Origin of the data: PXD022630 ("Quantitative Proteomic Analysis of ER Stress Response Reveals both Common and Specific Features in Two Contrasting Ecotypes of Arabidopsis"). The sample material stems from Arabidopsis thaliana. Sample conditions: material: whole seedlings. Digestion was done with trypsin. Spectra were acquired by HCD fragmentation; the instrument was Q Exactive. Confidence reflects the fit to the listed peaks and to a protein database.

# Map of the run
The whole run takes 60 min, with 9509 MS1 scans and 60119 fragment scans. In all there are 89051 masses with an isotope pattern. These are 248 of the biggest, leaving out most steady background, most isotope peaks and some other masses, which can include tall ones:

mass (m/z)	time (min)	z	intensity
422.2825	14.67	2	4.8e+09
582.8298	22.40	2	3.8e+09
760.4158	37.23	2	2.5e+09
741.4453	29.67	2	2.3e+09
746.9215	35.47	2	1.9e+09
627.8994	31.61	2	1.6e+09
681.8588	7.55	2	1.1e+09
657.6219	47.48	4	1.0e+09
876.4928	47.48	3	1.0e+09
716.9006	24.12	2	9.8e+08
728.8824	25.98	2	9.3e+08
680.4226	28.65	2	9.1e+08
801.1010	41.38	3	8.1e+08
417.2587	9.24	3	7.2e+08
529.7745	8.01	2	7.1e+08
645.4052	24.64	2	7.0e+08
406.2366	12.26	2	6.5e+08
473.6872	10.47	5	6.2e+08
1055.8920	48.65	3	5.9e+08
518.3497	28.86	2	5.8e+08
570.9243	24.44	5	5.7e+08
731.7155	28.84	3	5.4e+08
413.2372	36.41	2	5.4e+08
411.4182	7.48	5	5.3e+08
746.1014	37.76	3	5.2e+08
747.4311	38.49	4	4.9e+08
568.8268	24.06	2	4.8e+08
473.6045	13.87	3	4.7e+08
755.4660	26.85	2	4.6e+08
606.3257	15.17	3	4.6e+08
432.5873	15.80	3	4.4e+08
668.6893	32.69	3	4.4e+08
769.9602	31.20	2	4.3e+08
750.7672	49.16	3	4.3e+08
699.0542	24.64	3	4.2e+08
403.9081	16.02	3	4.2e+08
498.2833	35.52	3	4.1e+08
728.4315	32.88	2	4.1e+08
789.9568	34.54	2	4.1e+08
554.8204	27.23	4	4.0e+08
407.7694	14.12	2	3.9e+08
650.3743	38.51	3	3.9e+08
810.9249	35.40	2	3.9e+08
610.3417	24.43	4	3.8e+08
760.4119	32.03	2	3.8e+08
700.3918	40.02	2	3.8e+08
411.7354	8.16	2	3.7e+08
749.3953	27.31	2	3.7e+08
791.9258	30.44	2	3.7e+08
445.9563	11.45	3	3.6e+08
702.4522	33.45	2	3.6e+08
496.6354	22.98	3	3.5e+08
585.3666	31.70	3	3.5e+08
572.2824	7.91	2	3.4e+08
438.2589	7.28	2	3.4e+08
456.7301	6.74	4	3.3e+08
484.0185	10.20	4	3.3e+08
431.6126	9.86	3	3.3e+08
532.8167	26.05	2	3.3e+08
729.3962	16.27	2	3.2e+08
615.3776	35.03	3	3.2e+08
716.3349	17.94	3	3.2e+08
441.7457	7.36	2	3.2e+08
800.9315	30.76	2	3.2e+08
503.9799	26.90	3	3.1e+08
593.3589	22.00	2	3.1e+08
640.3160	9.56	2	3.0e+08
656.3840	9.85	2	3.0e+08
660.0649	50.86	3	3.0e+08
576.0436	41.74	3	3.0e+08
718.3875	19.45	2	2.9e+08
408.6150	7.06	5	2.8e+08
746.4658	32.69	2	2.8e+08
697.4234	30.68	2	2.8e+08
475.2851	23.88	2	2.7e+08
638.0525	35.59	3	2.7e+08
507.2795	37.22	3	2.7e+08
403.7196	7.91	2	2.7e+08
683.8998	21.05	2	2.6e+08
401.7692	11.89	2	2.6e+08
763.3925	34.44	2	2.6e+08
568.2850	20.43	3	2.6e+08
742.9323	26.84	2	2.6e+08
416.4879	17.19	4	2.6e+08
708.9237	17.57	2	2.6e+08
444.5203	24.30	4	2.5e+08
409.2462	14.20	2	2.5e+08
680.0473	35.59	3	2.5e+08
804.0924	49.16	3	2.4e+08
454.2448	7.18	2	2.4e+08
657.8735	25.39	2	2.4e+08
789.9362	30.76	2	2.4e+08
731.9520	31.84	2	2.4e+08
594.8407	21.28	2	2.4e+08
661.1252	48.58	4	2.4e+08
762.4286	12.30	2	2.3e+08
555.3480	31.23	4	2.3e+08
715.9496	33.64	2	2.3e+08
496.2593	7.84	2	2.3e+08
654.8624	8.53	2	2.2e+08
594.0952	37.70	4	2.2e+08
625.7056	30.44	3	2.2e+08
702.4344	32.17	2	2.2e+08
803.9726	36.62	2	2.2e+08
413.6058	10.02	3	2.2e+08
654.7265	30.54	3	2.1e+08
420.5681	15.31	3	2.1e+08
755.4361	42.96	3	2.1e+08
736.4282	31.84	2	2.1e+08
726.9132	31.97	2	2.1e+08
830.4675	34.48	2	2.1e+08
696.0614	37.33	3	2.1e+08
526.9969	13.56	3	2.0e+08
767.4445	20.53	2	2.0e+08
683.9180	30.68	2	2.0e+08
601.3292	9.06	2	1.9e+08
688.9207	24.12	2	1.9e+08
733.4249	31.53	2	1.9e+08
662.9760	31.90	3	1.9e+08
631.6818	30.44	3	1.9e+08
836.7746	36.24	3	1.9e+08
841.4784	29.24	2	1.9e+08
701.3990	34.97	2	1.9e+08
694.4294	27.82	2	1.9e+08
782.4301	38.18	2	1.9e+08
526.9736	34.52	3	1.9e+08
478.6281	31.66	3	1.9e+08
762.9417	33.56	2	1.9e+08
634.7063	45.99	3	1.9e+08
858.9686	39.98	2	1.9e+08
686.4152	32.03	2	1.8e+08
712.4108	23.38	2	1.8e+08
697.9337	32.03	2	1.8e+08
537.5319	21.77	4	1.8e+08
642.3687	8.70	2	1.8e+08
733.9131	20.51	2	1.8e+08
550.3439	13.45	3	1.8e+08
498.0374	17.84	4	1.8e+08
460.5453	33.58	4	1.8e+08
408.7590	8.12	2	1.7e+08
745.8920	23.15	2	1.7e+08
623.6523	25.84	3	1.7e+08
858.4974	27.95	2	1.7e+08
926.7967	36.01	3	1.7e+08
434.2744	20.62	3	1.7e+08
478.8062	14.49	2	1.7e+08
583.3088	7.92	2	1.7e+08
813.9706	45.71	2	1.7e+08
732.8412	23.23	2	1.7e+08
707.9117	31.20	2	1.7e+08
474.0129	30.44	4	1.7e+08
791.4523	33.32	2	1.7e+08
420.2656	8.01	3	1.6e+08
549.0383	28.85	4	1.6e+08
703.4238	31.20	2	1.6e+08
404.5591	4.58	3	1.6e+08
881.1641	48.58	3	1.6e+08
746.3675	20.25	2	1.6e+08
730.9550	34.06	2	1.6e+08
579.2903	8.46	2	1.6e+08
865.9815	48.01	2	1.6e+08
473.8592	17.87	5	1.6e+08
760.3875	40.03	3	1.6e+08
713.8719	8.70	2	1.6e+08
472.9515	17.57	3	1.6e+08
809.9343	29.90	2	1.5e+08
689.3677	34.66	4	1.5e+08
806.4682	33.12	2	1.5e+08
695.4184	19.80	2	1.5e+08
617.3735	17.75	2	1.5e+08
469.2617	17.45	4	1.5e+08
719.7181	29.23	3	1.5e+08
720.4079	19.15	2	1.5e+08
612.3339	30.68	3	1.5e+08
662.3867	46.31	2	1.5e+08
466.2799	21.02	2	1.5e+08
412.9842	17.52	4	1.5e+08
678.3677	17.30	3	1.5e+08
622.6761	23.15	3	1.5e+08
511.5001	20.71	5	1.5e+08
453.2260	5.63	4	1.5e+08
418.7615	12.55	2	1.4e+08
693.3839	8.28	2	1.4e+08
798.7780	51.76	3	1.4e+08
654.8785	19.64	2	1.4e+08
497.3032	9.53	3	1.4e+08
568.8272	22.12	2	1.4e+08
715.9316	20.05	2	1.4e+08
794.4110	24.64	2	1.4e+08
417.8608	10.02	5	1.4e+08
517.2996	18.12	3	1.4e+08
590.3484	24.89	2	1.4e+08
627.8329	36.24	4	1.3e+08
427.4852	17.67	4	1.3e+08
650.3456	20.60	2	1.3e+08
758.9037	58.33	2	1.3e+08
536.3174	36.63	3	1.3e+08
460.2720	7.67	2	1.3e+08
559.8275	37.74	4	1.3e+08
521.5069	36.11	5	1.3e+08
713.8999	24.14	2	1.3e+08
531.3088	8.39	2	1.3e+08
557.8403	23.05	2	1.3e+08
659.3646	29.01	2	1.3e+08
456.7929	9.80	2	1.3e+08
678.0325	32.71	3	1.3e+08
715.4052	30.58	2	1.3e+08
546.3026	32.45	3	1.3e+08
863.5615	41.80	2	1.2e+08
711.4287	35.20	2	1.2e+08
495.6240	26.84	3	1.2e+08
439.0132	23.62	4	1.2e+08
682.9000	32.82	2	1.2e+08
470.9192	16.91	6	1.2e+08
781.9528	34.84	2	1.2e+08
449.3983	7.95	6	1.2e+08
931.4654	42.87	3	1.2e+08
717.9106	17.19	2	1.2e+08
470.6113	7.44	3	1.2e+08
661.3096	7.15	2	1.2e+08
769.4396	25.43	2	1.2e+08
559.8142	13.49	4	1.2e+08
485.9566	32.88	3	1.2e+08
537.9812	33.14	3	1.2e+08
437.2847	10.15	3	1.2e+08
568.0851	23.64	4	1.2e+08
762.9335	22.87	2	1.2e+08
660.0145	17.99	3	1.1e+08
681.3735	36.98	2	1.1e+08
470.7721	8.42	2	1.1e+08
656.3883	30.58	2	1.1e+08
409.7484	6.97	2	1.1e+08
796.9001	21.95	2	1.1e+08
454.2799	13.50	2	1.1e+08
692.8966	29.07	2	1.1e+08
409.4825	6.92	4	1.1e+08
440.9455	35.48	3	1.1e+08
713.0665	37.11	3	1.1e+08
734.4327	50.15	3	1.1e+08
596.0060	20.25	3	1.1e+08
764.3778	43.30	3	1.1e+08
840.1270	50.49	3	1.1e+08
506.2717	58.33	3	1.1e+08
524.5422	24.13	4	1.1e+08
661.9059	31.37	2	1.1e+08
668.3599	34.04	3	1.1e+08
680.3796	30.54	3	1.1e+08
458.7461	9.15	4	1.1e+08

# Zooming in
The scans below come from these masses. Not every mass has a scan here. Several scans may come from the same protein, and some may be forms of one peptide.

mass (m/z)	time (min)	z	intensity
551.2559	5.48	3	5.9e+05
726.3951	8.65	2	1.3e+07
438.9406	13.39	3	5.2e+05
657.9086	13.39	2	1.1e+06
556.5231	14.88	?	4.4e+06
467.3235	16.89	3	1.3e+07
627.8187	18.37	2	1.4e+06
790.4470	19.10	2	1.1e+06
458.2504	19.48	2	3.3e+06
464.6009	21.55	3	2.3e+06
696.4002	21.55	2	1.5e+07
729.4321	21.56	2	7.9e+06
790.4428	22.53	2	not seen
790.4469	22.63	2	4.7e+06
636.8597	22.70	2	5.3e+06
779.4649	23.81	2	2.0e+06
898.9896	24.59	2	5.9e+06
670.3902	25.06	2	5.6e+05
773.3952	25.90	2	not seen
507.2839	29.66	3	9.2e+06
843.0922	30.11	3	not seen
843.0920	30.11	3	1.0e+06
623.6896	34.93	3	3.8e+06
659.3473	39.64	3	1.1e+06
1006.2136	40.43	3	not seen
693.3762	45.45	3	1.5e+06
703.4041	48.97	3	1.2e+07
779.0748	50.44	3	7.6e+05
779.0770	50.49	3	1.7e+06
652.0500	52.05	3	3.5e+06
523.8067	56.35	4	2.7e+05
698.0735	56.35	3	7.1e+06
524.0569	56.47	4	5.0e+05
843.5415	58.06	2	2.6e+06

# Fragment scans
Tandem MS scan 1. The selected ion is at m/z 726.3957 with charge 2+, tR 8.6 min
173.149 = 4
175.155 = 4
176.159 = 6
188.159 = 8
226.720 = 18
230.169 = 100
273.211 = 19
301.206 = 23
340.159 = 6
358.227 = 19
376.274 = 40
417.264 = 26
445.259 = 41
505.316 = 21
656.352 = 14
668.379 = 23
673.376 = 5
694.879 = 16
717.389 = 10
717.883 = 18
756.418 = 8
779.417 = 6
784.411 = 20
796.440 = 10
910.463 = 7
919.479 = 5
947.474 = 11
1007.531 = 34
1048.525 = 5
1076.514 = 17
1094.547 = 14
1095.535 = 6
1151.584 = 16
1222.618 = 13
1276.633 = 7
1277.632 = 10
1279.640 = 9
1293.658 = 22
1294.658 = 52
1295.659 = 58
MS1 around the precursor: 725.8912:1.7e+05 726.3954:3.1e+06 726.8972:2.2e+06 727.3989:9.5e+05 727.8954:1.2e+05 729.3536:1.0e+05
Ion assignments: {"tag ion": 230.169, "b3": 445.259, "y1": 376.274, "y6": 1007.531, "a3": 417.264, "y3": 668.379, "b1": 301.206, "y2": 505.316, "b6": 784.411, "a1": 273.211, "b2": 358.227, "precursor-NH3 2+": 717.883, "b8": 1076.514, "y8": 1151.584, "b5": 656.352, "b7": 947.474, "y4": 796.440, "precursor-H2O 2+": 717.389, "a6": 756.418, "y4-NH3": 779.417, "internal PNQ": 340.159, "a7": 919.479, "a8": 1048.525}
Sequences that fit:
#1 (+229.16)-AGSPNQYEK(+229.16) (confidence 99%)
From: Dolichyl-diphosphooligosaccharide--protein glycosyltransferase 48 kDa subunit (OST48, Q944K2)

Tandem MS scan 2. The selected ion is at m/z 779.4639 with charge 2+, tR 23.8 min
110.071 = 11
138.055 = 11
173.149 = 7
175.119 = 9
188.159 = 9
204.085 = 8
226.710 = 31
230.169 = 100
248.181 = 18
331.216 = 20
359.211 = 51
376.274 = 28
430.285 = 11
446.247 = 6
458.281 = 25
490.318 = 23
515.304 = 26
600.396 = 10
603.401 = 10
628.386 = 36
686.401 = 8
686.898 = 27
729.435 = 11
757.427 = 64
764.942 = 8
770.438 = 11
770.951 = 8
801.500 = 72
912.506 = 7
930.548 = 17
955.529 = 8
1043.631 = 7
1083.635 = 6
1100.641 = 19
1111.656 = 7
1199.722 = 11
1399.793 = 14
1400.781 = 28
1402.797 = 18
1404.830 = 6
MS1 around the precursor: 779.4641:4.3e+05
Ion assignments: {"tag ion": 230.169, "y5": 801.500, "b5": 757.427, "b1": 359.211, "b4": 628.386, "y1": 376.274, "b3": 515.304, "b2": 458.281, "y2": 490.318, "a1": 331.216, "y8": 1100.641, "y6": 930.548, "a5": 729.435, "y9": 1199.722, "a2": 430.285, "a4": 600.396, "y3": 603.401, "precursor-NH3 2+": 770.951, "b7": 955.529, "y7": 1043.631, "y8-NH3": 1083.635}
Sequences that fit:
#1 (+229.16)-EVGLEPTINK(+229.16) (confidence 99%)
From: TBCC domain-containing protein 1 (AXX17_At3g52470, A0A178VHF8)

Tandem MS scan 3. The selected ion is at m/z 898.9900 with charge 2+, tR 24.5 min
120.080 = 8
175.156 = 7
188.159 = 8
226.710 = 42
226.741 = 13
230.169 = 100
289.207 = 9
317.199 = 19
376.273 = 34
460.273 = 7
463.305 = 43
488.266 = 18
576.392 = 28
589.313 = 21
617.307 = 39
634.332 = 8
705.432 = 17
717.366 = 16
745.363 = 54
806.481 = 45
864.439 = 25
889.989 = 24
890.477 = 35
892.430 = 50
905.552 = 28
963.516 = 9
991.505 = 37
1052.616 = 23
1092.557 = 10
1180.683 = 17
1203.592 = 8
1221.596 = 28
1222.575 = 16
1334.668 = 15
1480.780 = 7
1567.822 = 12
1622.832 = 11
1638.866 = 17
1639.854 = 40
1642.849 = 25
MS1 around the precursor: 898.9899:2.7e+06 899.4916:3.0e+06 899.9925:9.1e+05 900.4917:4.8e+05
Ion assignments: {"tag ion": 230.169, "b5": 745.363, "b6": 892.430, "y5": 806.481, "y2": 463.305, "b4": 617.307, "b7": 991.505, "precursor-NH3 2+": 890.477, "y1": 376.273, "y3": 576.392, "y6": 905.552, "b9": 1221.596, "a6": 864.439, "precursor-H2O 2+": 889.989, "y7": 1052.616, "a4": 589.313, "b1": 317.199, "b3": 488.266, "y4": 705.432, "y8": 1180.683, "a5": 717.366, "b10": 1334.668, "b8": 1092.557, "a7": 963.516, "a1": 289.207, "imm(F)": 120.080, "b9-H2O": 1203.592, "a3": 460.273, "y11": 1480.780}
Sequences that fit:
#1 (+229.16)-SGNEQFVTELSK(+229.16) (confidence 99%)
From: Dolichyl-diphosphooligosaccharide--protein glycosyltransferase 48 kDa subunit (OST48, Q944K2)

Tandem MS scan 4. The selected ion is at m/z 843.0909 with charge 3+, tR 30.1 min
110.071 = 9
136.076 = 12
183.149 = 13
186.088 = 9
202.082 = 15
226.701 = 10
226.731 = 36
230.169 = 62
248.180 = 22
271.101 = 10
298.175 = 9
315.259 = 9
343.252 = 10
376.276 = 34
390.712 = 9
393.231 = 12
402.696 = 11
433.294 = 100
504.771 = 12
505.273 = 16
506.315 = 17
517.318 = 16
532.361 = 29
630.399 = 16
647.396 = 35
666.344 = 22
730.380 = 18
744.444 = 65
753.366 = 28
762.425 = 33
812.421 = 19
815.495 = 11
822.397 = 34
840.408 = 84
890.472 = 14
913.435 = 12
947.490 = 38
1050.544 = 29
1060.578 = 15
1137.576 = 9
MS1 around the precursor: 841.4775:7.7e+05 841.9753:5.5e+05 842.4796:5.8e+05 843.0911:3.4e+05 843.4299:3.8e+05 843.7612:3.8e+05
Ion assignments: {"y2": 433.294, "b5": 840.408, "tag ion": 230.169, "y7": 947.490, "y4": 647.396, "b5-H2O": 822.397, "y1": 376.276, "y3": 532.361, "b7": 1050.544, "b3": 666.344, "a5": 812.421, "b2": 506.315, "y8": 1060.578, "internal SN": 202.082, "y6": 890.472, "b1": 393.231, "imm(Y)": 136.076, "internal SPL": 298.175, "b8": 1137.576, "internal GQ": 186.088}
Sequences that fit:
#1 (+229.16)-YLC(+57.02)SSPLSNSELGQDDVGK(+229.16) (confidence 99%)
From: Geranylgeranyl transferase type-2 subunit alpha 1 (RGTA1, Q8VYB7)

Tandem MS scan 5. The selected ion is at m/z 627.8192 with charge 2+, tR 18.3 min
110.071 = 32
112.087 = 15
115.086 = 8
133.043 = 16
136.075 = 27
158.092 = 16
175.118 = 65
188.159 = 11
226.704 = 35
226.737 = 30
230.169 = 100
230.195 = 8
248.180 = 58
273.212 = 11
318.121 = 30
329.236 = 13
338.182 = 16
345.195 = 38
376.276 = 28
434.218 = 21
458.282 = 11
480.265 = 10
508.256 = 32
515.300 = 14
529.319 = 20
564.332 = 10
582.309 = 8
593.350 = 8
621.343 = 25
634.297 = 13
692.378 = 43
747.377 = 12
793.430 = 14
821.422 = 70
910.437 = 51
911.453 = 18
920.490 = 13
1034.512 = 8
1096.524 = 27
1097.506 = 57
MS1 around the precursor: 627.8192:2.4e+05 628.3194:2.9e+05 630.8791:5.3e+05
Ion assignments: {"tag ion": 230.169, "b5": 821.422, "y1": 175.118, "y7": 910.437, "b4": 692.378, "b1": 345.195, "b2": 508.256, "y2-NH3": 318.121, "imm(Y)": 136.075, "b3": 621.343, "y3": 434.218, "y7 iso1": 911.453, "y1-NH3": 158.092, "imm(C(cam))": 133.043, "imm(R-NH3)": 112.087, "a5": 793.430, "y5": 634.297, "b6": 920.490, "y6": 747.377, "a2": 480.265, "a3": 593.350}
Sequences that fit:
#1 (+229.16)-DYLAEVC(+57.02)R (confidence 99%)
From: Epimerase family protein SDR39U1 homolog, chloroplastic (GC1, Q9SJU9)

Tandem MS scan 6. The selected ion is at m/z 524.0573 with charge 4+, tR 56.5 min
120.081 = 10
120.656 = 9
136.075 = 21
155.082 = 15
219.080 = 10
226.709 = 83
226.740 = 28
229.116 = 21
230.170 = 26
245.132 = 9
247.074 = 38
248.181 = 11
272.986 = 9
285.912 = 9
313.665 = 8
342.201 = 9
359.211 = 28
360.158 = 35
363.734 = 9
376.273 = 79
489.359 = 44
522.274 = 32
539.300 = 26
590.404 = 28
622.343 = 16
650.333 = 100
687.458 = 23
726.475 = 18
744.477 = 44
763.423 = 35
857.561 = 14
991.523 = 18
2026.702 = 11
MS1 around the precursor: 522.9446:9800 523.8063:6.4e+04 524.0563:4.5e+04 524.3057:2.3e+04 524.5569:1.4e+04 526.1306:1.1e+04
Ion assignments: {"b3": 650.333, "y1": 376.273, "y2": 489.359, "y5": 744.477, "internal DM": 247.074, "internal IDM": 360.158, "b4": 763.423, "b2": 522.274, "b1": 359.211, "y3": 590.404, "tag ion": 230.170, "y4": 687.458, "imm(Y)": 136.075, "internal ID": 229.116, "b6": 991.523, "y5-H2O": 726.475, "a3": 622.343, "internal GP": 155.082, "y6": 857.561, "internal DM-CO": 219.080, "internal IID": 342.201, "internal ML": 245.132, "y5-H2O 2+": 363.734}
Sequences that fit:
#1 (+229.16)-EYQIIDMLIGPTLK(+229.16) via the M+1 peak (confidence 99%)
From: Small ribosomal subunit protein uS5x (RPS2C, P49688)

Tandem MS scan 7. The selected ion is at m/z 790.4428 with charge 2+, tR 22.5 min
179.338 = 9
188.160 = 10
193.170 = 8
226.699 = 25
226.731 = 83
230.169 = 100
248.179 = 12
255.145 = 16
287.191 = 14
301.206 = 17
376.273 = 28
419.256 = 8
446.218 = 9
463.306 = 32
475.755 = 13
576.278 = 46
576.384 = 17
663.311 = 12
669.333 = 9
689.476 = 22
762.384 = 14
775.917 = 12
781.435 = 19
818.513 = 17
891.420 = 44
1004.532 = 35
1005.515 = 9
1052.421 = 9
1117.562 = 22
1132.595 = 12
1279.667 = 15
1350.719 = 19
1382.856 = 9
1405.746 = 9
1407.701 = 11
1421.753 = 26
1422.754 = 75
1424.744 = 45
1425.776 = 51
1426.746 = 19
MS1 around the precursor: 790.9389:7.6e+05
Ion assignments: {"tag ion": 230.169, "b4": 576.278, "b7": 891.420, "y2": 463.306, "y1": 376.273, "y4": 689.476, "precursor-H2O 2+": 781.435, "y3": 576.384, "y5": 818.513, "b1": 287.191, "b6": 762.384, "b5": 663.311}
Sequences that fit:
#1 (+229.16)-GSSDSVELLSK(+229.16) (confidence 90%)
From: Uncharacterized protein (C24_LOCUS8676, A0A5S9X107)

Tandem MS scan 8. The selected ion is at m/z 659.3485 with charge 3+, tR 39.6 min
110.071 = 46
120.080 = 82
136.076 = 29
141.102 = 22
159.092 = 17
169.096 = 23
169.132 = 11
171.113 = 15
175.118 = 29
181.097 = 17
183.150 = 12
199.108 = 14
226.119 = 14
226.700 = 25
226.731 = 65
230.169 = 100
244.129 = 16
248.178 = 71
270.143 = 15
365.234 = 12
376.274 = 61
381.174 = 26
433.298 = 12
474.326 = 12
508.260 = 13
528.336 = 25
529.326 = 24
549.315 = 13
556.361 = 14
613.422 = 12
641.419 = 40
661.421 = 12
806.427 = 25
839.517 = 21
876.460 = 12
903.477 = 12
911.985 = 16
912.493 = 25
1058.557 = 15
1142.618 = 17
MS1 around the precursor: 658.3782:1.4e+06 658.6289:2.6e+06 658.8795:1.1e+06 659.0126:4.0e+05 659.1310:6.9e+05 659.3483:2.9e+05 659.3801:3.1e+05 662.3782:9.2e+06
Ion assignments: none made
Sequences that fit: unknown

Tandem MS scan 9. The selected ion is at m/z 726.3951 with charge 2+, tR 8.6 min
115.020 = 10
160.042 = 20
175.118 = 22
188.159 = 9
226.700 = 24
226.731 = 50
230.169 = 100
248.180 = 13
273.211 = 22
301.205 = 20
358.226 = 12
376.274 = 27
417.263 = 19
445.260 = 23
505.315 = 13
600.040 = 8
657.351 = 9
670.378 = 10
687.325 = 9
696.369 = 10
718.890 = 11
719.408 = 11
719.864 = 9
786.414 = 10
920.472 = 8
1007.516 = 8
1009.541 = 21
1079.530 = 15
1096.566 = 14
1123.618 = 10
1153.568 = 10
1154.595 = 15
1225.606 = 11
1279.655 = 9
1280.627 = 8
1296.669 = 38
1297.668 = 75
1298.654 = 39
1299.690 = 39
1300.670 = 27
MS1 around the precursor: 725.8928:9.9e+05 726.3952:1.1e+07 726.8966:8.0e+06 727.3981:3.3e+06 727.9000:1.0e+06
The same precursor as scan 1 and at about the same time. Recurring here: that scan's b1, b2, b3, y1 and y2.
Ion assignments: {"tag ion": 230.169, "y1": 376.274, "b3": 445.260, "a1": 273.211, "b1": 301.205, "a3": 417.263, "y2": 505.315, "b2": 358.226}
Sequences that fit:
#1 (+229.16)-AGSPNQYEK(+229.16) (confidence 99%)
From: Dolichyl-diphosphooligosaccharide--protein glycosyltransferase 48 kDa subunit (OST48, Q944K2)

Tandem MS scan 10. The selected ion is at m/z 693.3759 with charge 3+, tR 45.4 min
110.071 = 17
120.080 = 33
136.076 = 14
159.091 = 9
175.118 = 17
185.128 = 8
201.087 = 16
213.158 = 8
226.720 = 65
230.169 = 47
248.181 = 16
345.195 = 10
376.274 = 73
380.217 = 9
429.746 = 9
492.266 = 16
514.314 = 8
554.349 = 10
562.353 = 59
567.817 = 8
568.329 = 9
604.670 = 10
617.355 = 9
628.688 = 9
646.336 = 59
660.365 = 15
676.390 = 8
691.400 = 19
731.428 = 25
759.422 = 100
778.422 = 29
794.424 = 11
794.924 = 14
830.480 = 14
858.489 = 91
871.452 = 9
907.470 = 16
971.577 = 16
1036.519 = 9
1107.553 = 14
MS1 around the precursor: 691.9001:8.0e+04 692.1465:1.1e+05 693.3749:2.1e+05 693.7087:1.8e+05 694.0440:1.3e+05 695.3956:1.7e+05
Ion assignments: {"b5": 759.422, "b6": 858.489, "y1": 376.274, "b4": 646.336, "y2": 562.353, "tag ion": 230.169, "imm(F)": 120.080, "y4": 778.422, "a5": 731.428, "y3": 691.400, "b7": 971.577, "internal AE": 201.087, "y5": 907.470, "b2": 492.266, "y9 2+": 660.365, "y7": 1107.553, "b1": 345.195, "imm(W)": 159.091, "y6": 1036.519, "internal IA": 185.128, "internal IV": 213.158}
Sequences that fit:
#1 (+229.16)-DFPGIVIAEESEWK(+229.16) (confidence 99%)
From: Epimerase family protein SDR39U1 homolog, chloroplastic (GC1, Q9SJU9)

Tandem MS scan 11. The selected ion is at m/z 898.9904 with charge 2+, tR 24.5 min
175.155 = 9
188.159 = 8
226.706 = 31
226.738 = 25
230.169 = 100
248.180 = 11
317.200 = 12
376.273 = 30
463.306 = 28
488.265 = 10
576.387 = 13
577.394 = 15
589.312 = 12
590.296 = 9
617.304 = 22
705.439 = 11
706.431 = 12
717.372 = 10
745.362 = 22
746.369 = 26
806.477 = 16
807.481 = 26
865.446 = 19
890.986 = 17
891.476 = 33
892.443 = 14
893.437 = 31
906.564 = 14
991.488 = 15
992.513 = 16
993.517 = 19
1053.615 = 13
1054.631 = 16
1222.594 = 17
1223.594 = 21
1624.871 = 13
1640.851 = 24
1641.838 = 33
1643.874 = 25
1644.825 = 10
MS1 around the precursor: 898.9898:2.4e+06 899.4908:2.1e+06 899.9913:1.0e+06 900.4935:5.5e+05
Same precursor as scan 3 and at about the same time. The peaks in common include that scan's b4, b5, b7, y1, y2, y3, y4 and y5.
Ion assignments: {"tag ion": 230.169, "y1": 376.273, "y2": 463.306, "b5": 745.362, "b4": 617.304, "y5": 806.477, "b7": 991.488, "y3": 576.387, "a4": 589.312, "b1": 317.200, "y4": 705.439, "a5": 717.372, "b3": 488.265}
Sequences that fit:
#1 (+229.16)-SGNEQFVTELSK(+229.16) (confidence 99%)
From: Dolichyl-diphosphooligosaccharide--protein glycosyltransferase 48 kDa subunit (OST48, Q944K2)

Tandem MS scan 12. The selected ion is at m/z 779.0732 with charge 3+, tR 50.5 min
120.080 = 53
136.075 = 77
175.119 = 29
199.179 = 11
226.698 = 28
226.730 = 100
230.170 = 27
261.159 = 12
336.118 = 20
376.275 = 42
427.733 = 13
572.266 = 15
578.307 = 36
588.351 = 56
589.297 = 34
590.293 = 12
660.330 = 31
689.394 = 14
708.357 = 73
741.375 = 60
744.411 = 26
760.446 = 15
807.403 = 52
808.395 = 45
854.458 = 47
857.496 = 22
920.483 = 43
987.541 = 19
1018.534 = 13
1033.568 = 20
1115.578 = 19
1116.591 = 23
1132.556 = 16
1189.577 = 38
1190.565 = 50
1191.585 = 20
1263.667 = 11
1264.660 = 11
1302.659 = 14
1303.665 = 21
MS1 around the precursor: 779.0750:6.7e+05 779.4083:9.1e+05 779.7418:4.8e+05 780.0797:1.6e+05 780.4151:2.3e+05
Ion assignments: {"imm(Y)": 136.075, "b4": 741.375, "imm(F)": 120.080, "y7": 807.403, "b8 iso1": 1190.565, "b5": 854.458, "y7 iso1": 808.395, "y8": 920.483, "b8": 1189.577, "b3": 578.307, "y5": 589.297, "y6": 660.330, "y1": 175.119, "tag ion": 230.170, "b9 iso1": 1303.665, "b8 iso2": 1191.585, "y9": 1033.568, "internal YDG": 336.118, "b7": 1132.556, "y5-NH3": 572.266, "b9": 1302.659, "y5 iso1": 590.293, "internal IF": 261.159}
Sequences that fit:
#1 (+229.16)-YGQYLYDGLIIFAPSTER (confidence 99%)
From: Dolichyl-diphosphooligosaccharide--protein glycosyltransferase 48 kDa subunit (OST48, Q944K2)

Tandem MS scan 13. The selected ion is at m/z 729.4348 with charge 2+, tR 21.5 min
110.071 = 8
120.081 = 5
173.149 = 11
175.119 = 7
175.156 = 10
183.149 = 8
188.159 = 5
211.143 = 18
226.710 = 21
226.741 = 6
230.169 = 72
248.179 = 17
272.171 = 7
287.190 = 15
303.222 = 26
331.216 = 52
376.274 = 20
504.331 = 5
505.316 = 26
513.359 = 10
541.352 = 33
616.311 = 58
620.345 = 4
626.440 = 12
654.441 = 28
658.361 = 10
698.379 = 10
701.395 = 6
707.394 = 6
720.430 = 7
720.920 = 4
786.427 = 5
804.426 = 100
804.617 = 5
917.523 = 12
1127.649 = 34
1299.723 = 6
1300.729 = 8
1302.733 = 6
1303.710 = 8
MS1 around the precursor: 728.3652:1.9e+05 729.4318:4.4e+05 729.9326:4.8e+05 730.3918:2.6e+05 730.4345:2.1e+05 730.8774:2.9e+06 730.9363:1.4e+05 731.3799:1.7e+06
Ion assignments: {"y5": 804.426, "tag ion": 230.169, "b1": 331.216, "y8": 1127.649, "b3": 541.352, "b4": 654.441, "a1": 303.222, "y2": 505.316, "y1": 376.274, "internal PL": 211.143, "y6": 917.523, "a4": 626.440, "a3": 513.359, "internal PL-CO": 183.149, "precursor-H2O 2+": 720.430, "y5-H2O": 786.427, "y3": 620.345, "precursor-NH3 2+": 720.920}
Sequences that fit:
#1 (+229.16)-TPLIPSDEK(+229.16) (confidence 99%)
From: Ankyrin repeat domain-containing protein 2B (AKR2B, Q29Q26)

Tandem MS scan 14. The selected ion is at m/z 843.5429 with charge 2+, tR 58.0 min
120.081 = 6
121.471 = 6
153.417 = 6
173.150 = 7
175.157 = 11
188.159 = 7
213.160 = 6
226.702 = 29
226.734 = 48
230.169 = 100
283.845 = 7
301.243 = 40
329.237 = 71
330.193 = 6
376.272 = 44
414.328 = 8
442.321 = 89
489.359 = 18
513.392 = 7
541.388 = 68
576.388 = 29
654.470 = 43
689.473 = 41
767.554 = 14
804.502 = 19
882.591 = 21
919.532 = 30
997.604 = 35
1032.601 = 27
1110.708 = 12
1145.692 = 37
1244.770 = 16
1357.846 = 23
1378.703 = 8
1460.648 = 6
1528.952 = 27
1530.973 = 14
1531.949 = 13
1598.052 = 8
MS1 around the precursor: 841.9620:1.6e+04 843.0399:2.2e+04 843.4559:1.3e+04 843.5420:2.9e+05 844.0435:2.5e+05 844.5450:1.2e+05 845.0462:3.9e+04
Ion assignments: {"tag ion": 230.169, "b2": 442.321, "b1": 329.237, "b3": 541.388, "y1": 376.272, "b4": 654.470, "y4": 689.473, "a1": 301.243, "y8": 1145.692, "b7": 997.604, "y6": 919.532, "y3": 576.388, "y7": 1032.601, "y10": 1357.846, "b6": 882.591, "y5": 804.502, "y2": 489.359, "y9": 1244.770, "b5": 767.554, "b8": 1110.708, "a2": 414.328, "a3": 513.392, "internal LV": 213.160}
Sequences that fit:
#1 (+229.16)-VLVLLDDLSLK(+229.16) (confidence 99%)
From: Dolichyl-diphosphooligosaccharide--protein glycosyltransferase 48 kDa subunit (OST48, Q944K2)

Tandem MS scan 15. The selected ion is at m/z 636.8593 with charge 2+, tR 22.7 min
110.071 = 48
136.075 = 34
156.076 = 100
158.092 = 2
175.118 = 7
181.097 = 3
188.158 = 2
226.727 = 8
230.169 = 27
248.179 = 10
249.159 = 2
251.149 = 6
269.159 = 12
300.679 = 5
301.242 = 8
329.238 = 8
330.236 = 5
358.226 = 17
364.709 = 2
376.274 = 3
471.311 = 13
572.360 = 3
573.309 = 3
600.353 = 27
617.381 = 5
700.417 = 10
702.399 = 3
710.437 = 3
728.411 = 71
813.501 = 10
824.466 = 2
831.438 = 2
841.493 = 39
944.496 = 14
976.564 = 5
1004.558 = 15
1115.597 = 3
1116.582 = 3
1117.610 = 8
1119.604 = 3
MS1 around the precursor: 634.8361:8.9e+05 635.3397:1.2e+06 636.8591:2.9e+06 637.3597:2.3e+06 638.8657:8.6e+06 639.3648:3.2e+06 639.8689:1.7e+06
Ion assignments: {"y1": 156.076, "b4": 728.411, "imm(H)": 110.071, "b5": 841.493, "imm(Y)": 136.075, "tag ion": 230.169, "b3": 600.353, "b1": 358.226, "b6": 1004.558, "b2": 471.311, "y2": 269.159, "a4": 700.417, "a5": 813.501, "y2-H2O": 251.149, "a1": 330.236, "a6": 976.564, "a3": 572.360, "b5-NH3": 824.466}
Sequences that fit:
#1 (+229.16)-QIEQIYLH (confidence 99%)
From: Small ribosomal subunit protein uS5x (RPS2C, P49688)

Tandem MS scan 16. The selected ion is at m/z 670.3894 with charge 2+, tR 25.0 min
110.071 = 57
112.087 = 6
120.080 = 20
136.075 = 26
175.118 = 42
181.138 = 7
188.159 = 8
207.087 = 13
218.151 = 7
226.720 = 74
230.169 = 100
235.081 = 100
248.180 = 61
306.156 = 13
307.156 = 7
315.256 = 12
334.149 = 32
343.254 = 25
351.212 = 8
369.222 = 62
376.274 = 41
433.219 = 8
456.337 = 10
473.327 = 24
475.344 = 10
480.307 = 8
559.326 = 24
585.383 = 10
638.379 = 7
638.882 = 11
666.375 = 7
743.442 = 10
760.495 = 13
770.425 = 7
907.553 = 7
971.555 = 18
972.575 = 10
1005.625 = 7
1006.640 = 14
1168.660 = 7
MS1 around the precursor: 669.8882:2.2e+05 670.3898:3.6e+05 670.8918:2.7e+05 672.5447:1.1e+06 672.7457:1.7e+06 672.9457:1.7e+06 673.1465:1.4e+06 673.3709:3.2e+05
Ion assignments: {"tag ion": 230.169, "y3": 369.222, "y1": 175.118, "b1": 343.254, "b7": 971.555, "a1": 315.256, "b5": 743.442, "b3": 585.383, "b2": 456.337, "y3-H2O": 351.212, "imm(R-NH3)": 112.087}
Sequences that fit:
#1 (+229.16)-LIEGTIDPPR (confidence 95%)
From: Amino acid transporter AVT6E (AVT6E, Q9M8L9)

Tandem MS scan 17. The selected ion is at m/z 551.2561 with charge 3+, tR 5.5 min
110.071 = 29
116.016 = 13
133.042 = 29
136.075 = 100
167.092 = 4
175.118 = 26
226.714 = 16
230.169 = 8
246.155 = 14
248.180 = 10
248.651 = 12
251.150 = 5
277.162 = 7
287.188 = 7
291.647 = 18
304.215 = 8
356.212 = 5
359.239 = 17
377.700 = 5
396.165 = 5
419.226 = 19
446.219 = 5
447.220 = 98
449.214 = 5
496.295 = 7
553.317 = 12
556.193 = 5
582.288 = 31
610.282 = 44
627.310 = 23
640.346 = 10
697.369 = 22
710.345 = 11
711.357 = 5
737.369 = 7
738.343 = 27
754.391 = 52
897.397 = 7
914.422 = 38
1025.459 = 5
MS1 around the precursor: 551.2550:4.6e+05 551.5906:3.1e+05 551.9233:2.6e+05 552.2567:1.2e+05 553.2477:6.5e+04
Ion assignments: {"imm(Y)": 136.075, "b2": 447.220, "y8": 754.391, "b3": 610.282, "y9": 914.422, "a3": 582.288, "imm(H)": 110.071, "imm(C(cam))": 133.042, "b4": 738.343, "y1": 175.118, "y7": 697.369, "a2": 419.226, "y3": 359.239, "y2": 246.155, "y5": 553.317, "y4 2+": 248.651, "a4": 710.345, "y6": 640.346, "tag ion": 230.169, "y4": 496.295, "b1": 287.188, "y9-NH3": 897.397, "y5 2+": 277.162, "y8-NH3": 737.369, "y10-NH3": 1025.459, "y8 2+": 377.700, "internal HL": 251.150, "a4 iso1": 711.357}
Sequences that fit:
#1 (+229.16)-GC(+57.02)YQC(+57.02)GGSGHLAR (confidence 99%)
From: Cold shock protein 1 (CSP1, O65639)

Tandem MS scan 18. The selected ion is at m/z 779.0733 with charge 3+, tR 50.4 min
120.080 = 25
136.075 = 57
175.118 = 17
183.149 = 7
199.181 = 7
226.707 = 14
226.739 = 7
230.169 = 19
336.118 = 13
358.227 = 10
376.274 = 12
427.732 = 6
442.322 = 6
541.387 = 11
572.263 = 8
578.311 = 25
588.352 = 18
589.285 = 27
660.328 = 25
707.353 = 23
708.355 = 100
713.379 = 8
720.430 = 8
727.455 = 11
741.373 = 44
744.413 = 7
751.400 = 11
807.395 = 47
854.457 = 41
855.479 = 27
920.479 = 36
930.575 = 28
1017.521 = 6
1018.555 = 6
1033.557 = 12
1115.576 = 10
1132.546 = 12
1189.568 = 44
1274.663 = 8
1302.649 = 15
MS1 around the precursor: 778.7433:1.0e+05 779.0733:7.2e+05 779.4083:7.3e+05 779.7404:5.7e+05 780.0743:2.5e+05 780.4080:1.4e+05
The same precursor as scan 12 and at about the same time. The peaks in common include scan 12's b7, b8, b9, y1, y6, y7, y8 and y9.
Ion assignments: {"imm(Y)": 136.075, "y7": 807.395, "b4": 741.373, "b8": 1189.568, "b5": 854.457, "y8": 920.479, "b3": 578.311, "imm(F)": 120.080, "y6": 660.328, "tag ion": 230.169, "y1": 175.118, "b9": 1302.649, "internal YDG": 336.118, "y9": 1033.557, "b7": 1132.546, "a9": 1274.663, "a4": 713.379, "y5-NH3": 572.263, "b6": 1017.521}
Sequences that fit:
#1 (+229.16)-YGQYLYDGLIIFAPSTER (confidence 99%)
From: Dolichyl-diphosphooligosaccharide--protein glycosyltransferase 48 kDa subunit (OST48, Q944K2)
Apparently also in the isolation window: (+229.16)-VIVGEQYC(+57.02)DIPLGLYVIR, 3+, precursor 779.43. Ions: b2 442.322, b3 541.387, y6 720.430, b5 727.455, y8 930.575

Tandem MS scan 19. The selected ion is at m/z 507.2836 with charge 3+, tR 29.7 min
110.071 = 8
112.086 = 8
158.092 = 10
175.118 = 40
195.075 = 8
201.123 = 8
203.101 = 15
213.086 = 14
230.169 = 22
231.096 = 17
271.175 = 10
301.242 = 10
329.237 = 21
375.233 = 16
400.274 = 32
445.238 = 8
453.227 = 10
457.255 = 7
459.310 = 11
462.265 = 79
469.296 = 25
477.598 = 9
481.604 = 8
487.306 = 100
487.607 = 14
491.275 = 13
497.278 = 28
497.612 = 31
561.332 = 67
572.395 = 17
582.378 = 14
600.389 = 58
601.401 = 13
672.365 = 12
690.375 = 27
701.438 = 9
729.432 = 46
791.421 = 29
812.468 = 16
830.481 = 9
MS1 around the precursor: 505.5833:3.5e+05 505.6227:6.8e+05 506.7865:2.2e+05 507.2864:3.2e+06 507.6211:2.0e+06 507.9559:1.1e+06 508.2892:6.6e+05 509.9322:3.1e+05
Ion assignments: {"b3": 487.306, "y4": 462.265, "y5": 561.332, "b4": 600.389, "b5": 729.432, "y1": 175.118, "b2": 400.274, "y7": 791.421, "y6": 690.375, "b3-H2O": 469.296, "tag ion": 230.169, "b1": 329.237, "a4": 572.395, "internal ET": 231.096, "b6-H2O": 812.468, "y3": 375.233, "internal ET-CO": 203.101, "b4-H2O": 582.378, "internal ET-H2O": 213.086, "b4 iso1": 601.401, "y6-H2O": 672.365, "a3": 459.310, "y2-NH3": 271.175, "y1-NH3": 158.092, "a1": 301.242, "b6": 830.481, "a5": 701.438, "internal SL": 201.123, "y4-NH3": 445.238, "imm(R-NH3)": 112.086}
Sequences that fit:
#1 (+229.16)-VASLETEVSSLR (confidence 90%)
From: Uncharacterized protein (C24_LOCUS8676, A0A5S9X107)

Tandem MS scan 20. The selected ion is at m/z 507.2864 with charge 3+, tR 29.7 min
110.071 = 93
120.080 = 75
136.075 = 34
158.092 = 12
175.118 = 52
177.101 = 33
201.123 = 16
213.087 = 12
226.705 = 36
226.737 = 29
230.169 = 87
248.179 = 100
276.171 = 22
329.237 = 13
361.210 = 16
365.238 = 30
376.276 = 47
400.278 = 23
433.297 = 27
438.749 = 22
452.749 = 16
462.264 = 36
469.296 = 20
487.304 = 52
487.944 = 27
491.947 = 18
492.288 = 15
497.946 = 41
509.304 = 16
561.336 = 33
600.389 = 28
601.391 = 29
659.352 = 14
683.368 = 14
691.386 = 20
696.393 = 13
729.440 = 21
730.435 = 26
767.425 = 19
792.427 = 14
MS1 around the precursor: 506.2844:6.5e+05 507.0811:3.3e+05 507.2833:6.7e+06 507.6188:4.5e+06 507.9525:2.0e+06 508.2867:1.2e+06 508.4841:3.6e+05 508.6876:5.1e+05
The same precursor as scan 19 and at about the same time. Shared peaks include scan 19's b1, b2, b3, b4, b5, y1, y4 and y5.
Ion assignments: {"tag ion": 230.169, "b3": 487.304, "y1": 175.118, "y4": 462.264, "y5": 561.336, "b4": 600.389, "b2": 400.278, "b5": 729.440, "b3-H2O": 469.296, "b1": 329.237, "y1-NH3": 158.092}
Sequences that fit:
#1 (+229.16)-VASLETEVSSLR (confidence 99%)
From: Uncharacterized protein (C24_LOCUS8676, A0A5S9X107)

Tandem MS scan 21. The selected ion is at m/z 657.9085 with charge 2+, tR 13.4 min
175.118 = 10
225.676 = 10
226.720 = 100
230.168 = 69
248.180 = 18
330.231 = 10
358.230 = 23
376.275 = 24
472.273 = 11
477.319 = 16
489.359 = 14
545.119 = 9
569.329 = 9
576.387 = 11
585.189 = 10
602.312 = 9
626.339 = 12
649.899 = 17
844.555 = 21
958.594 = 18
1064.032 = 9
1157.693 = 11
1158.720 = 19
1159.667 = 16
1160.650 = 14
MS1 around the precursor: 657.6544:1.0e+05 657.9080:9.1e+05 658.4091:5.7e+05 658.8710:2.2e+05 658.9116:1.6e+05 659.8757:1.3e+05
Ion assignments: {"tag ion": 230.168, "y1": 376.275, "b1": 358.230, "y2": 477.319, "b4": 626.339, "y3": 576.387, "b2": 472.273, "a1": 330.231, "b3": 569.329}
Sequences that fit:
#1 (+229.16)-QNPGLVTK(+229.16) (confidence 99%)
From: Geranylgeranyl transferase type-2 subunit alpha 1 (RGTA1, Q8VYB7)

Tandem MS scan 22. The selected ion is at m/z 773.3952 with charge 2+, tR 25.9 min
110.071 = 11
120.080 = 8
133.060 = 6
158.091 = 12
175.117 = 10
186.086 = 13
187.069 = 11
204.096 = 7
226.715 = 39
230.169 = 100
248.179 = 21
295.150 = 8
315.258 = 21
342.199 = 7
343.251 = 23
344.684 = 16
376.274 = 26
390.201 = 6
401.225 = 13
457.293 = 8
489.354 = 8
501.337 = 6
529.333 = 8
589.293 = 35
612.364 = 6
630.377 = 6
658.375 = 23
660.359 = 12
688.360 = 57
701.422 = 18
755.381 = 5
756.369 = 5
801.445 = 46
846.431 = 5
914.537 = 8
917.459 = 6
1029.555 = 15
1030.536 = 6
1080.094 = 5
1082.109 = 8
Ion assignments: {"tag ion": 230.169, "b4": 688.360, "b5": 801.445, "b3": 589.293, "b7": 1029.555, "y2-H2O": 186.086, "a4": 660.359, "y2-NH3": 187.069, "b6": 914.537, "y2": 204.096, "internal LLD": 342.199, "y1": 133.060, "b1": 390.201}
Sequences that fit:
#1 (+229.16)-C(+57.02)AQVLLDAGANAN (confidence 99%)
From: Ankyrin repeat domain-containing protein 2B (AKR2B, Q29Q26)

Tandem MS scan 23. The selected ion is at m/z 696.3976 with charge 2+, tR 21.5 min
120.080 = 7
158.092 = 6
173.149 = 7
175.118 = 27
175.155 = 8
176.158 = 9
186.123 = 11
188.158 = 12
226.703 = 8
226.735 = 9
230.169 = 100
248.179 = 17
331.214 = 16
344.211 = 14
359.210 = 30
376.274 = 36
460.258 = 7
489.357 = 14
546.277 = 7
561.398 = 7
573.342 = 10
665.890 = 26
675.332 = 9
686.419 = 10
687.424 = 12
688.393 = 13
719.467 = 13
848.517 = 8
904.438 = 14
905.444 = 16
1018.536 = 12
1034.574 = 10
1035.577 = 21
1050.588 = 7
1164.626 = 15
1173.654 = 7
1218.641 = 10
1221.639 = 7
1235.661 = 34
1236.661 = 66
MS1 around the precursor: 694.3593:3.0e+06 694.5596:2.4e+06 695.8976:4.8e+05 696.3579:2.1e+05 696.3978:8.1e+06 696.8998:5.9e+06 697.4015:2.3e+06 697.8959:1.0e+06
Ion assignments: {"tag ion": 230.169, "y1": 376.274, "b1": 359.210, "y4 2+": 331.214, "y2": 489.357}
Sequences that fit:
#1 (+229.16)-EWEGTALK(+229.16) (confidence 90%)
From: Epimerase family protein SDR39U1 homolog, chloroplastic (GC1, Q9SJU9)

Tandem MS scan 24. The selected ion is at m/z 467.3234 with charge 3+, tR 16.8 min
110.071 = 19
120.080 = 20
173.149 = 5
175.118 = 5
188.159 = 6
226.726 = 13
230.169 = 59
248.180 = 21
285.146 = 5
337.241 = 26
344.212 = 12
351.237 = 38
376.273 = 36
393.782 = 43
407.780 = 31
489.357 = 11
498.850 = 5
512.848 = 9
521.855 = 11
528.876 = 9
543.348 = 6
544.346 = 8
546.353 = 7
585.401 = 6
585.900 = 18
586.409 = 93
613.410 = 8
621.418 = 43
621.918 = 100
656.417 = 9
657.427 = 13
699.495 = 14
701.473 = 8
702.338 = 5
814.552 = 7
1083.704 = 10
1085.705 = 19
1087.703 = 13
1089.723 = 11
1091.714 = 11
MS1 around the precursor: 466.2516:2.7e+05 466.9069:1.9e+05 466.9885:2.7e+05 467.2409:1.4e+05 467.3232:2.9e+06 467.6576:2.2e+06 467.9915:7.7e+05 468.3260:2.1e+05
Ion assignments: {"y3": 586.409, "tag ion": 230.169, "y1": 376.273, "b4 2+": 407.780, "b2": 344.212, "y2": 489.357, "y5 2+": 528.876, "b6 2+": 512.848, "b4": 814.552}
Sequences that fit:
#1 (+229.16)-GGIK(+229.16)PLK(+229.16) (confidence 70%)
#2 (+229.16)-GGK(+229.16)IPLK(+229.16) (confidence 10%)
From: Protein kinase superfamily protein (At2g42550, Q9SIN4), if the peptide is right

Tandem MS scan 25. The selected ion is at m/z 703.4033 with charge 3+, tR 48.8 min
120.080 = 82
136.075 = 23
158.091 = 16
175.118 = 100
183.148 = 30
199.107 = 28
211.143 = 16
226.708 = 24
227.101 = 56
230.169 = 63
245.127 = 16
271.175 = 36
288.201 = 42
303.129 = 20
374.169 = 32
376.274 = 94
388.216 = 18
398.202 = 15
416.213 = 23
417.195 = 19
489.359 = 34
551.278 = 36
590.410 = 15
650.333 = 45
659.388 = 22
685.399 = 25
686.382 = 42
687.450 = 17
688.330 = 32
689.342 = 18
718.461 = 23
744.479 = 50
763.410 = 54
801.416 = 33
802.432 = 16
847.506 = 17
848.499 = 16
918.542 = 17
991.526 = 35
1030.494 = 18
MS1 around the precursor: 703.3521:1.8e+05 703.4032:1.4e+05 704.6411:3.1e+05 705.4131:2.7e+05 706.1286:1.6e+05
Ion assignments: {"y1": 376.274, "tag ion": 230.169, "b4": 763.410, "y5": 744.479, "b3": 650.333, "b6": 991.526, "y2": 489.359, "imm(Y)": 136.075, "y4": 687.450, "y3": 590.410}
Sequences that fit:
#1 (+229.16)-EYQIIDM(+15.99)LIGPTLK(+229.16) (confidence 99%)
From: Small ribosomal subunit protein uS5x (RPS2C, P49688)

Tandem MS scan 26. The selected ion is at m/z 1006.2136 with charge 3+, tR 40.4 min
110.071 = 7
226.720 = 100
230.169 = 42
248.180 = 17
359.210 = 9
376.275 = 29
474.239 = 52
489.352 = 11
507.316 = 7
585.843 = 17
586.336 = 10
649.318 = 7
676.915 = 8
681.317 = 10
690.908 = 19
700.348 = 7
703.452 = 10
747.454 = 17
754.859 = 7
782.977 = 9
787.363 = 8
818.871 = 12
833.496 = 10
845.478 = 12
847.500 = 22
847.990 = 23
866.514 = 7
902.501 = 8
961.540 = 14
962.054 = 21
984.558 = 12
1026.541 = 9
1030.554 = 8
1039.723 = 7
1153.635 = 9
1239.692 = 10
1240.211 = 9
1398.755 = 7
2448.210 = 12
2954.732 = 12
Ion assignments: {"b2": 474.239, "tag ion": 230.169, "y1": 376.275, "b11 2+ iso1": 847.990, "b11 2+": 847.500, "b13 2+ iso1": 962.054, "b8 2+": 690.908, "b6 2+": 585.843, "b9 2+": 747.454, "b13 2+": 961.540, "precursor-CH4SO 3+": 984.558, "y6-CH4SO": 845.478, "b6 2+ iso1": 586.336, "b6-NH3": 1153.635, "b10 2+": 782.977, "b1": 359.210, "y9-CH4SO": 1030.554, "y7-CH4SO": 902.501, "y2": 507.316}
Sequences that fit:
#1 (+229.16)-EDPELK(+229.16)PILAEIDAGGPSAM(+15.99)MK(+229.16) via the M+1 peak (confidence 95%)
From: Ankyrin repeat domain-containing protein 2B (AKR2B, Q29Q26)

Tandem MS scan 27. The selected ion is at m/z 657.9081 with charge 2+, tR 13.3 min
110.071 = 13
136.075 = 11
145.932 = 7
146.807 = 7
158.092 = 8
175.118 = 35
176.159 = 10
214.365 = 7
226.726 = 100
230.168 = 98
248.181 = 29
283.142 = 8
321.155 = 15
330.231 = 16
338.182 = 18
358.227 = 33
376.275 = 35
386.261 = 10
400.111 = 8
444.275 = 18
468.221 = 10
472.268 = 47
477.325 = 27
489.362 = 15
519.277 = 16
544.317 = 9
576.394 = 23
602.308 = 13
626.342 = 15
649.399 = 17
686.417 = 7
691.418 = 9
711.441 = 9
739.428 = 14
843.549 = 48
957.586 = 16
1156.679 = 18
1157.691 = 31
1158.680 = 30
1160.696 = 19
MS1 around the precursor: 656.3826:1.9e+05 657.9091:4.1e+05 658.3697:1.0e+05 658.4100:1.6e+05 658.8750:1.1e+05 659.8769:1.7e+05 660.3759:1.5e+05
The same precursor as scan 21 and at about the same time. Shared peaks include that scan's b1, b2, b4, y1, y2 and y3.
Ion assignments: {"tag ion": 230.168, "y6": 843.549, "b2": 472.268, "y1": 376.275, "b1": 358.227, "y2": 477.325, "y3": 576.394, "a2": 444.275, "precursor-NH3 2+": 649.399, "y7": 957.586, "a1": 330.231, "b4": 626.342, "b5": 739.428, "a5": 711.441}
Sequences that fit:
#1 (+229.16)-QNPGLVTK(+229.16) (confidence 99%)
From: Geranylgeranyl transferase type-2 subunit alpha 1 (RGTA1, Q8VYB7)

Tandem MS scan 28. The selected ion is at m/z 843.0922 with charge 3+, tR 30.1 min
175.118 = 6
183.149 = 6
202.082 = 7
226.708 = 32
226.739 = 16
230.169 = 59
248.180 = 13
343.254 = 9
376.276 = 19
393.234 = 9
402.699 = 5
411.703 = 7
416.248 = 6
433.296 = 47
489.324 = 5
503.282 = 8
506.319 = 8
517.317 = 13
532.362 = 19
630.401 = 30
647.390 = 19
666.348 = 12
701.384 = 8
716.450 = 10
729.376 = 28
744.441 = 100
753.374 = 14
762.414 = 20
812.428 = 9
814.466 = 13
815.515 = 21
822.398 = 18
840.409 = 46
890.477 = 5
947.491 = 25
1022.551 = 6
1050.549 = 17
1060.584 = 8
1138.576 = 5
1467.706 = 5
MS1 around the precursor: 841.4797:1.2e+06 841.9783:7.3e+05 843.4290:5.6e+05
The same precursor as scan 4 and at about the same time. Recurring here: scan 4's b7, y1, y2, y3, y4, y6, y7 and y8.
Ion assignments: {"tag ion": 230.169, "y2": 433.296, "b5": 840.409, "y7": 947.491, "y5": 762.414, "y4": 647.390, "y1": 376.276, "y3": 532.362, "b5-H2O": 822.398, "b7": 1050.549, "b4": 753.374, "b3": 666.348, "b1": 393.234, "a5": 812.428, "b2": 506.319, "y8": 1060.584, "internal SN": 202.082, "a7": 1022.551, "y6": 890.477, "b11": 1467.706}
Sequences that fit:
#1 (+229.16)-YLC(+57.02)SSPLSNSELGQDDVGK(+229.16) (confidence 99%)
From: Geranylgeranyl transferase type-2 subunit alpha 1 (RGTA1, Q8VYB7)

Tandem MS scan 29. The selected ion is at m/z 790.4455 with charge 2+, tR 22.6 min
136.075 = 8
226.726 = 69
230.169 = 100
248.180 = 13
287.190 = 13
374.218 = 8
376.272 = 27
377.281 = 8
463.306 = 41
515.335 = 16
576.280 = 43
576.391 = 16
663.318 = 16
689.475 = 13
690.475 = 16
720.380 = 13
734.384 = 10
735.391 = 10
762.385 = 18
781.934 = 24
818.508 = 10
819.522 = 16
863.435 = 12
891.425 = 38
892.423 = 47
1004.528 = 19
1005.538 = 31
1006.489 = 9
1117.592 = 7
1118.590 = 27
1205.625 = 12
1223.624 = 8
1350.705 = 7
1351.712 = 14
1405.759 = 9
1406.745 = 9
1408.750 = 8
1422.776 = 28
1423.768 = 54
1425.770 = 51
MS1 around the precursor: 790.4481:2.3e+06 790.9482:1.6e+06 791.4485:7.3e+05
The same precursor as scan 7 and at about the same time. Recurring here: scan 7's b5, b6, b7, y1, y2, y3, y4 and y5.
Ion assignments: {"tag ion": 230.169, "b4": 576.280, "y2": 463.306, "b7": 891.425, "y1": 376.272, "precursor-NH3 2+": 781.934, "b6": 762.385, "y3": 576.391, "b5": 663.318, "b1": 287.190, "y4": 689.475, "a7": 863.435, "y5": 818.508, "a6": 734.384, "y1 iso1": 377.281, "b2": 374.218, "b9": 1117.592}
Sequences that fit:
#1 (+229.16)-GSSDSVELLSK(+229.16) (confidence 99%)
From: Uncharacterized protein (C24_LOCUS8676, A0A5S9X107)

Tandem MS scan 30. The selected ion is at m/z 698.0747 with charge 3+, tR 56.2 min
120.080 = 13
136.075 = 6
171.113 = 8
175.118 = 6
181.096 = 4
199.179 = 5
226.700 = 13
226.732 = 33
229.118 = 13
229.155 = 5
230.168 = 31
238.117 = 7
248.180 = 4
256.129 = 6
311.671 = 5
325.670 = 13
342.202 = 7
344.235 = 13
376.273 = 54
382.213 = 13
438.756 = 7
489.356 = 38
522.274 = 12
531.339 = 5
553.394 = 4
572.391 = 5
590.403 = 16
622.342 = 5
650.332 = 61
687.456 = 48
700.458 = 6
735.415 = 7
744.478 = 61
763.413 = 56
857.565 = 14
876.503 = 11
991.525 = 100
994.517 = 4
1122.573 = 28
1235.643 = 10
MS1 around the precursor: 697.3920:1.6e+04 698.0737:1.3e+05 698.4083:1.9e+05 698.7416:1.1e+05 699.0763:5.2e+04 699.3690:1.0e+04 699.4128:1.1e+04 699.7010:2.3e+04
Against scan 25, this peptide measures about 15.99 Da lighter. Recurring here: that scan's b3, b4, b6, y1, y2, y3, y4 and y5.
Ion assignments: {"b6": 991.525, "b3": 650.332, "y5": 744.478, "b4": 763.413, "y1": 376.273, "y4": 687.456, "y2": 489.356, "tag ion": 230.168, "b7": 1122.573, "y3": 590.403, "y6": 857.565, "y4 2+": 344.235, "internal ID": 229.118, "b2": 522.274, "b5": 876.503, "b8": 1235.643, "internal IG": 171.113, "a4": 735.415, "internal GPT-H2O": 238.117, "internal IID": 342.202, "imm(Y)": 136.075, "internal GPT": 256.129, "a3": 622.342, "y3-H2O": 572.391}
Sequences that fit:
#1 (+229.16)-EYQIIDMLIGPTLK(+229.16) (confidence 99%)
From: Small ribosomal subunit protein uS5x (RPS2C, P49688)

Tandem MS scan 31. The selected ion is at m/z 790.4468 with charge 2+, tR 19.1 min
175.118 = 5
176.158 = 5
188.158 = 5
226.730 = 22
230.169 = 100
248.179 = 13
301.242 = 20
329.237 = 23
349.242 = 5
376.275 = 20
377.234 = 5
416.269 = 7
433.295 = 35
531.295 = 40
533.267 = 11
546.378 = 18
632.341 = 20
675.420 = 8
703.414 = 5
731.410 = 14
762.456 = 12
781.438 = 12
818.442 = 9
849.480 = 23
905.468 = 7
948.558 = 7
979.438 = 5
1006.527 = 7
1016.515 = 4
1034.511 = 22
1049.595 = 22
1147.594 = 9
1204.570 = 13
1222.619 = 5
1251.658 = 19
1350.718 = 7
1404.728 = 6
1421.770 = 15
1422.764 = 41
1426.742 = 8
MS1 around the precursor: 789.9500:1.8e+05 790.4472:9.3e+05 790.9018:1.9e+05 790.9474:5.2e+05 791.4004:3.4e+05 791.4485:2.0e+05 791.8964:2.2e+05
Ion assignments: {"tag ion": 230.169, "b3": 531.295, "y2": 433.295, "b1": 329.237, "y6": 849.480, "b8": 1034.511, "y8": 1049.595, "a1": 301.242, "y1": 376.275, "b4": 632.341, "y10": 1251.658, "y3": 546.378, "b5": 731.410, "y5": 762.456, "precursor-H2O 2+": 781.438, "b9": 1147.594, "b6": 818.442, "y4": 675.420, "y7": 948.558, "b2": 416.269, "a8": 1006.527, "b7": 905.468, "a5": 703.414, "b8-H2O": 1016.515}
Sequences that fit:
#1 (+229.16)-VSDTVSSEIGK(+229.16) (confidence 99%)
From: Protein VTE6, chloroplastic (VTE6, Q9SYM0)

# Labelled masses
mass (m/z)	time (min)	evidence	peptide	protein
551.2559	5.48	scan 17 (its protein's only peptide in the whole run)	(+229.16)-GC(+57.02)YQC(+57.02)GGSGHLAR	CSP1 (rests on one peptide)
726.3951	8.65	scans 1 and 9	(+229.16)-AGSPNQYEK(+229.16)	OST48
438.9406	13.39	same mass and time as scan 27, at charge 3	(+229.16)-QNPGLVTK(+229.16)	RGTA1
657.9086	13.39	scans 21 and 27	(+229.16)-QNPGLVTK(+229.16)	RGTA1
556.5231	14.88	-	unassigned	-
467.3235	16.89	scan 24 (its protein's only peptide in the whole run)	(+229.16)-GGIK(+229.16)PLK(+229.16) (uncertain)	Protein kinase superfamily protein (Q9SIN4), if the peptide is right (rests on one peptide)
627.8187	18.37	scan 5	(+229.16)-DYLAEVC(+57.02)R	GC1
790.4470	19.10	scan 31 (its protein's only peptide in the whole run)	(+229.16)-VSDTVSSEIGK(+229.16)	VTE6 (rests on one peptide)
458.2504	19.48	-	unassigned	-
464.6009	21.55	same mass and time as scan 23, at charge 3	(+229.16)-EWEGTALK(+229.16)	GC1
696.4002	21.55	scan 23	(+229.16)-EWEGTALK(+229.16)	GC1
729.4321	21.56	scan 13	(+229.16)-TPLIPSDEK(+229.16)	AKR2B
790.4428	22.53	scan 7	(+229.16)-GSSDSVELLSK(+229.16)	Uncharacterized protein (A0A5S9X107)
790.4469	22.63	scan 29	(+229.16)-GSSDSVELLSK(+229.16)	Uncharacterized protein (A0A5S9X107)
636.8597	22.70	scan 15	(+229.16)-QIEQIYLH	RPS2C
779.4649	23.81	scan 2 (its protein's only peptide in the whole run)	(+229.16)-EVGLEPTINK(+229.16)	TBCC domain-containing protein 1 (A0A178VHF8) (rests on one peptide)
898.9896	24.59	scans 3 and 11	(+229.16)-SGNEQFVTELSK(+229.16)	OST48
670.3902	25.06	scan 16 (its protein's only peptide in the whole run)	(+229.16)-LIEGTIDPPR	AVT6E (rests on one peptide)
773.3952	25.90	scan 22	(+229.16)-C(+57.02)AQVLLDAGANAN	AKR2B
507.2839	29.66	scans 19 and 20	(+229.16)-VASLETEVSSLR	Uncharacterized protein (A0A5S9X107)
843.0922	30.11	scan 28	(+229.16)-YLC(+57.02)SSPLSNSELGQDDVGK(+229.16)	RGTA1
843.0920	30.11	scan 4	(+229.16)-YLC(+57.02)SSPLSNSELGQDDVGK(+229.16)	RGTA1
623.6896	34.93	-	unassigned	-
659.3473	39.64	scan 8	unassigned	-
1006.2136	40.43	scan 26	(+229.16)-EDPELK(+229.16)PILAEIDAGGPSAM(+15.99)MK(+229.16) via the M+1 peak	AKR2B
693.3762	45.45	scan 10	(+229.16)-DFPGIVIAEESEWK(+229.16)	GC1
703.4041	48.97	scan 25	(+229.16)-EYQIIDM(+15.99)LIGPTLK(+229.16)	RPS2C
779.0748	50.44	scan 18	(+229.16)-YGQYLYDGLIIFAPSTER	OST48
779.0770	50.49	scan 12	(+229.16)-YGQYLYDGLIIFAPSTER	OST48
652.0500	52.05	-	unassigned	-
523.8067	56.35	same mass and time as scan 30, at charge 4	(+229.16)-EYQIIDMLIGPTLK(+229.16)	RPS2C
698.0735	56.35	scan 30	(+229.16)-EYQIIDMLIGPTLK(+229.16)	RPS2C
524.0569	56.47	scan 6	(+229.16)-EYQIIDMLIGPTLK(+229.16) via the M+1 peak	RPS2C
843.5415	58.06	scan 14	(+229.16)-VLVLLDDLSLK(+229.16)	OST48

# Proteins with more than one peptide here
- Scans 1, 3, 9, 11, 12, 14 and 18: 4 peptides of Dolichyl-diphosphooligosaccharide--protein glycosyltransferase 48 kDa subunit (OST48, Q944K2). These scans cover residues 33-43, 75-92 and 263-283 of its 437 residues.
- Scans 4, 21, 27 and 28: 2 peptides of Geranylgeranyl transferase type-2 subunit alpha 1 (RGTA1, Q8VYB7). These scans cover residues 602-628 of its 678 residues.
- Scans 5, 10 and 23: 3 peptides of Epimerase family protein SDR39U1 homolog, chloroplastic (GC1, Q9SJU9). These scans cover residues 90-103 and 185-200 of its 347 residues.
- Scans 6, 15, 25 and 30: 2 peptides of Small ribosomal subunit protein uS5x (RPS2C, P49688). These scans cover residues 71-78 and 84-97 of its 285 residues.
- Scans 7, 19, 20 and 29: 2 peptides of Uncharacterized protein (C24_LOCUS8676, A0A5S9X107). These scans cover residues 88-99 and 102-112 of its 458 residues.
- Scans 13, 22 and 26: 3 peptides of Ankyrin repeat domain-containing protein 2B (AKR2B, Q29Q26). These scans cover residues 8-16, 161-182 and 268-280 of its 344 residues.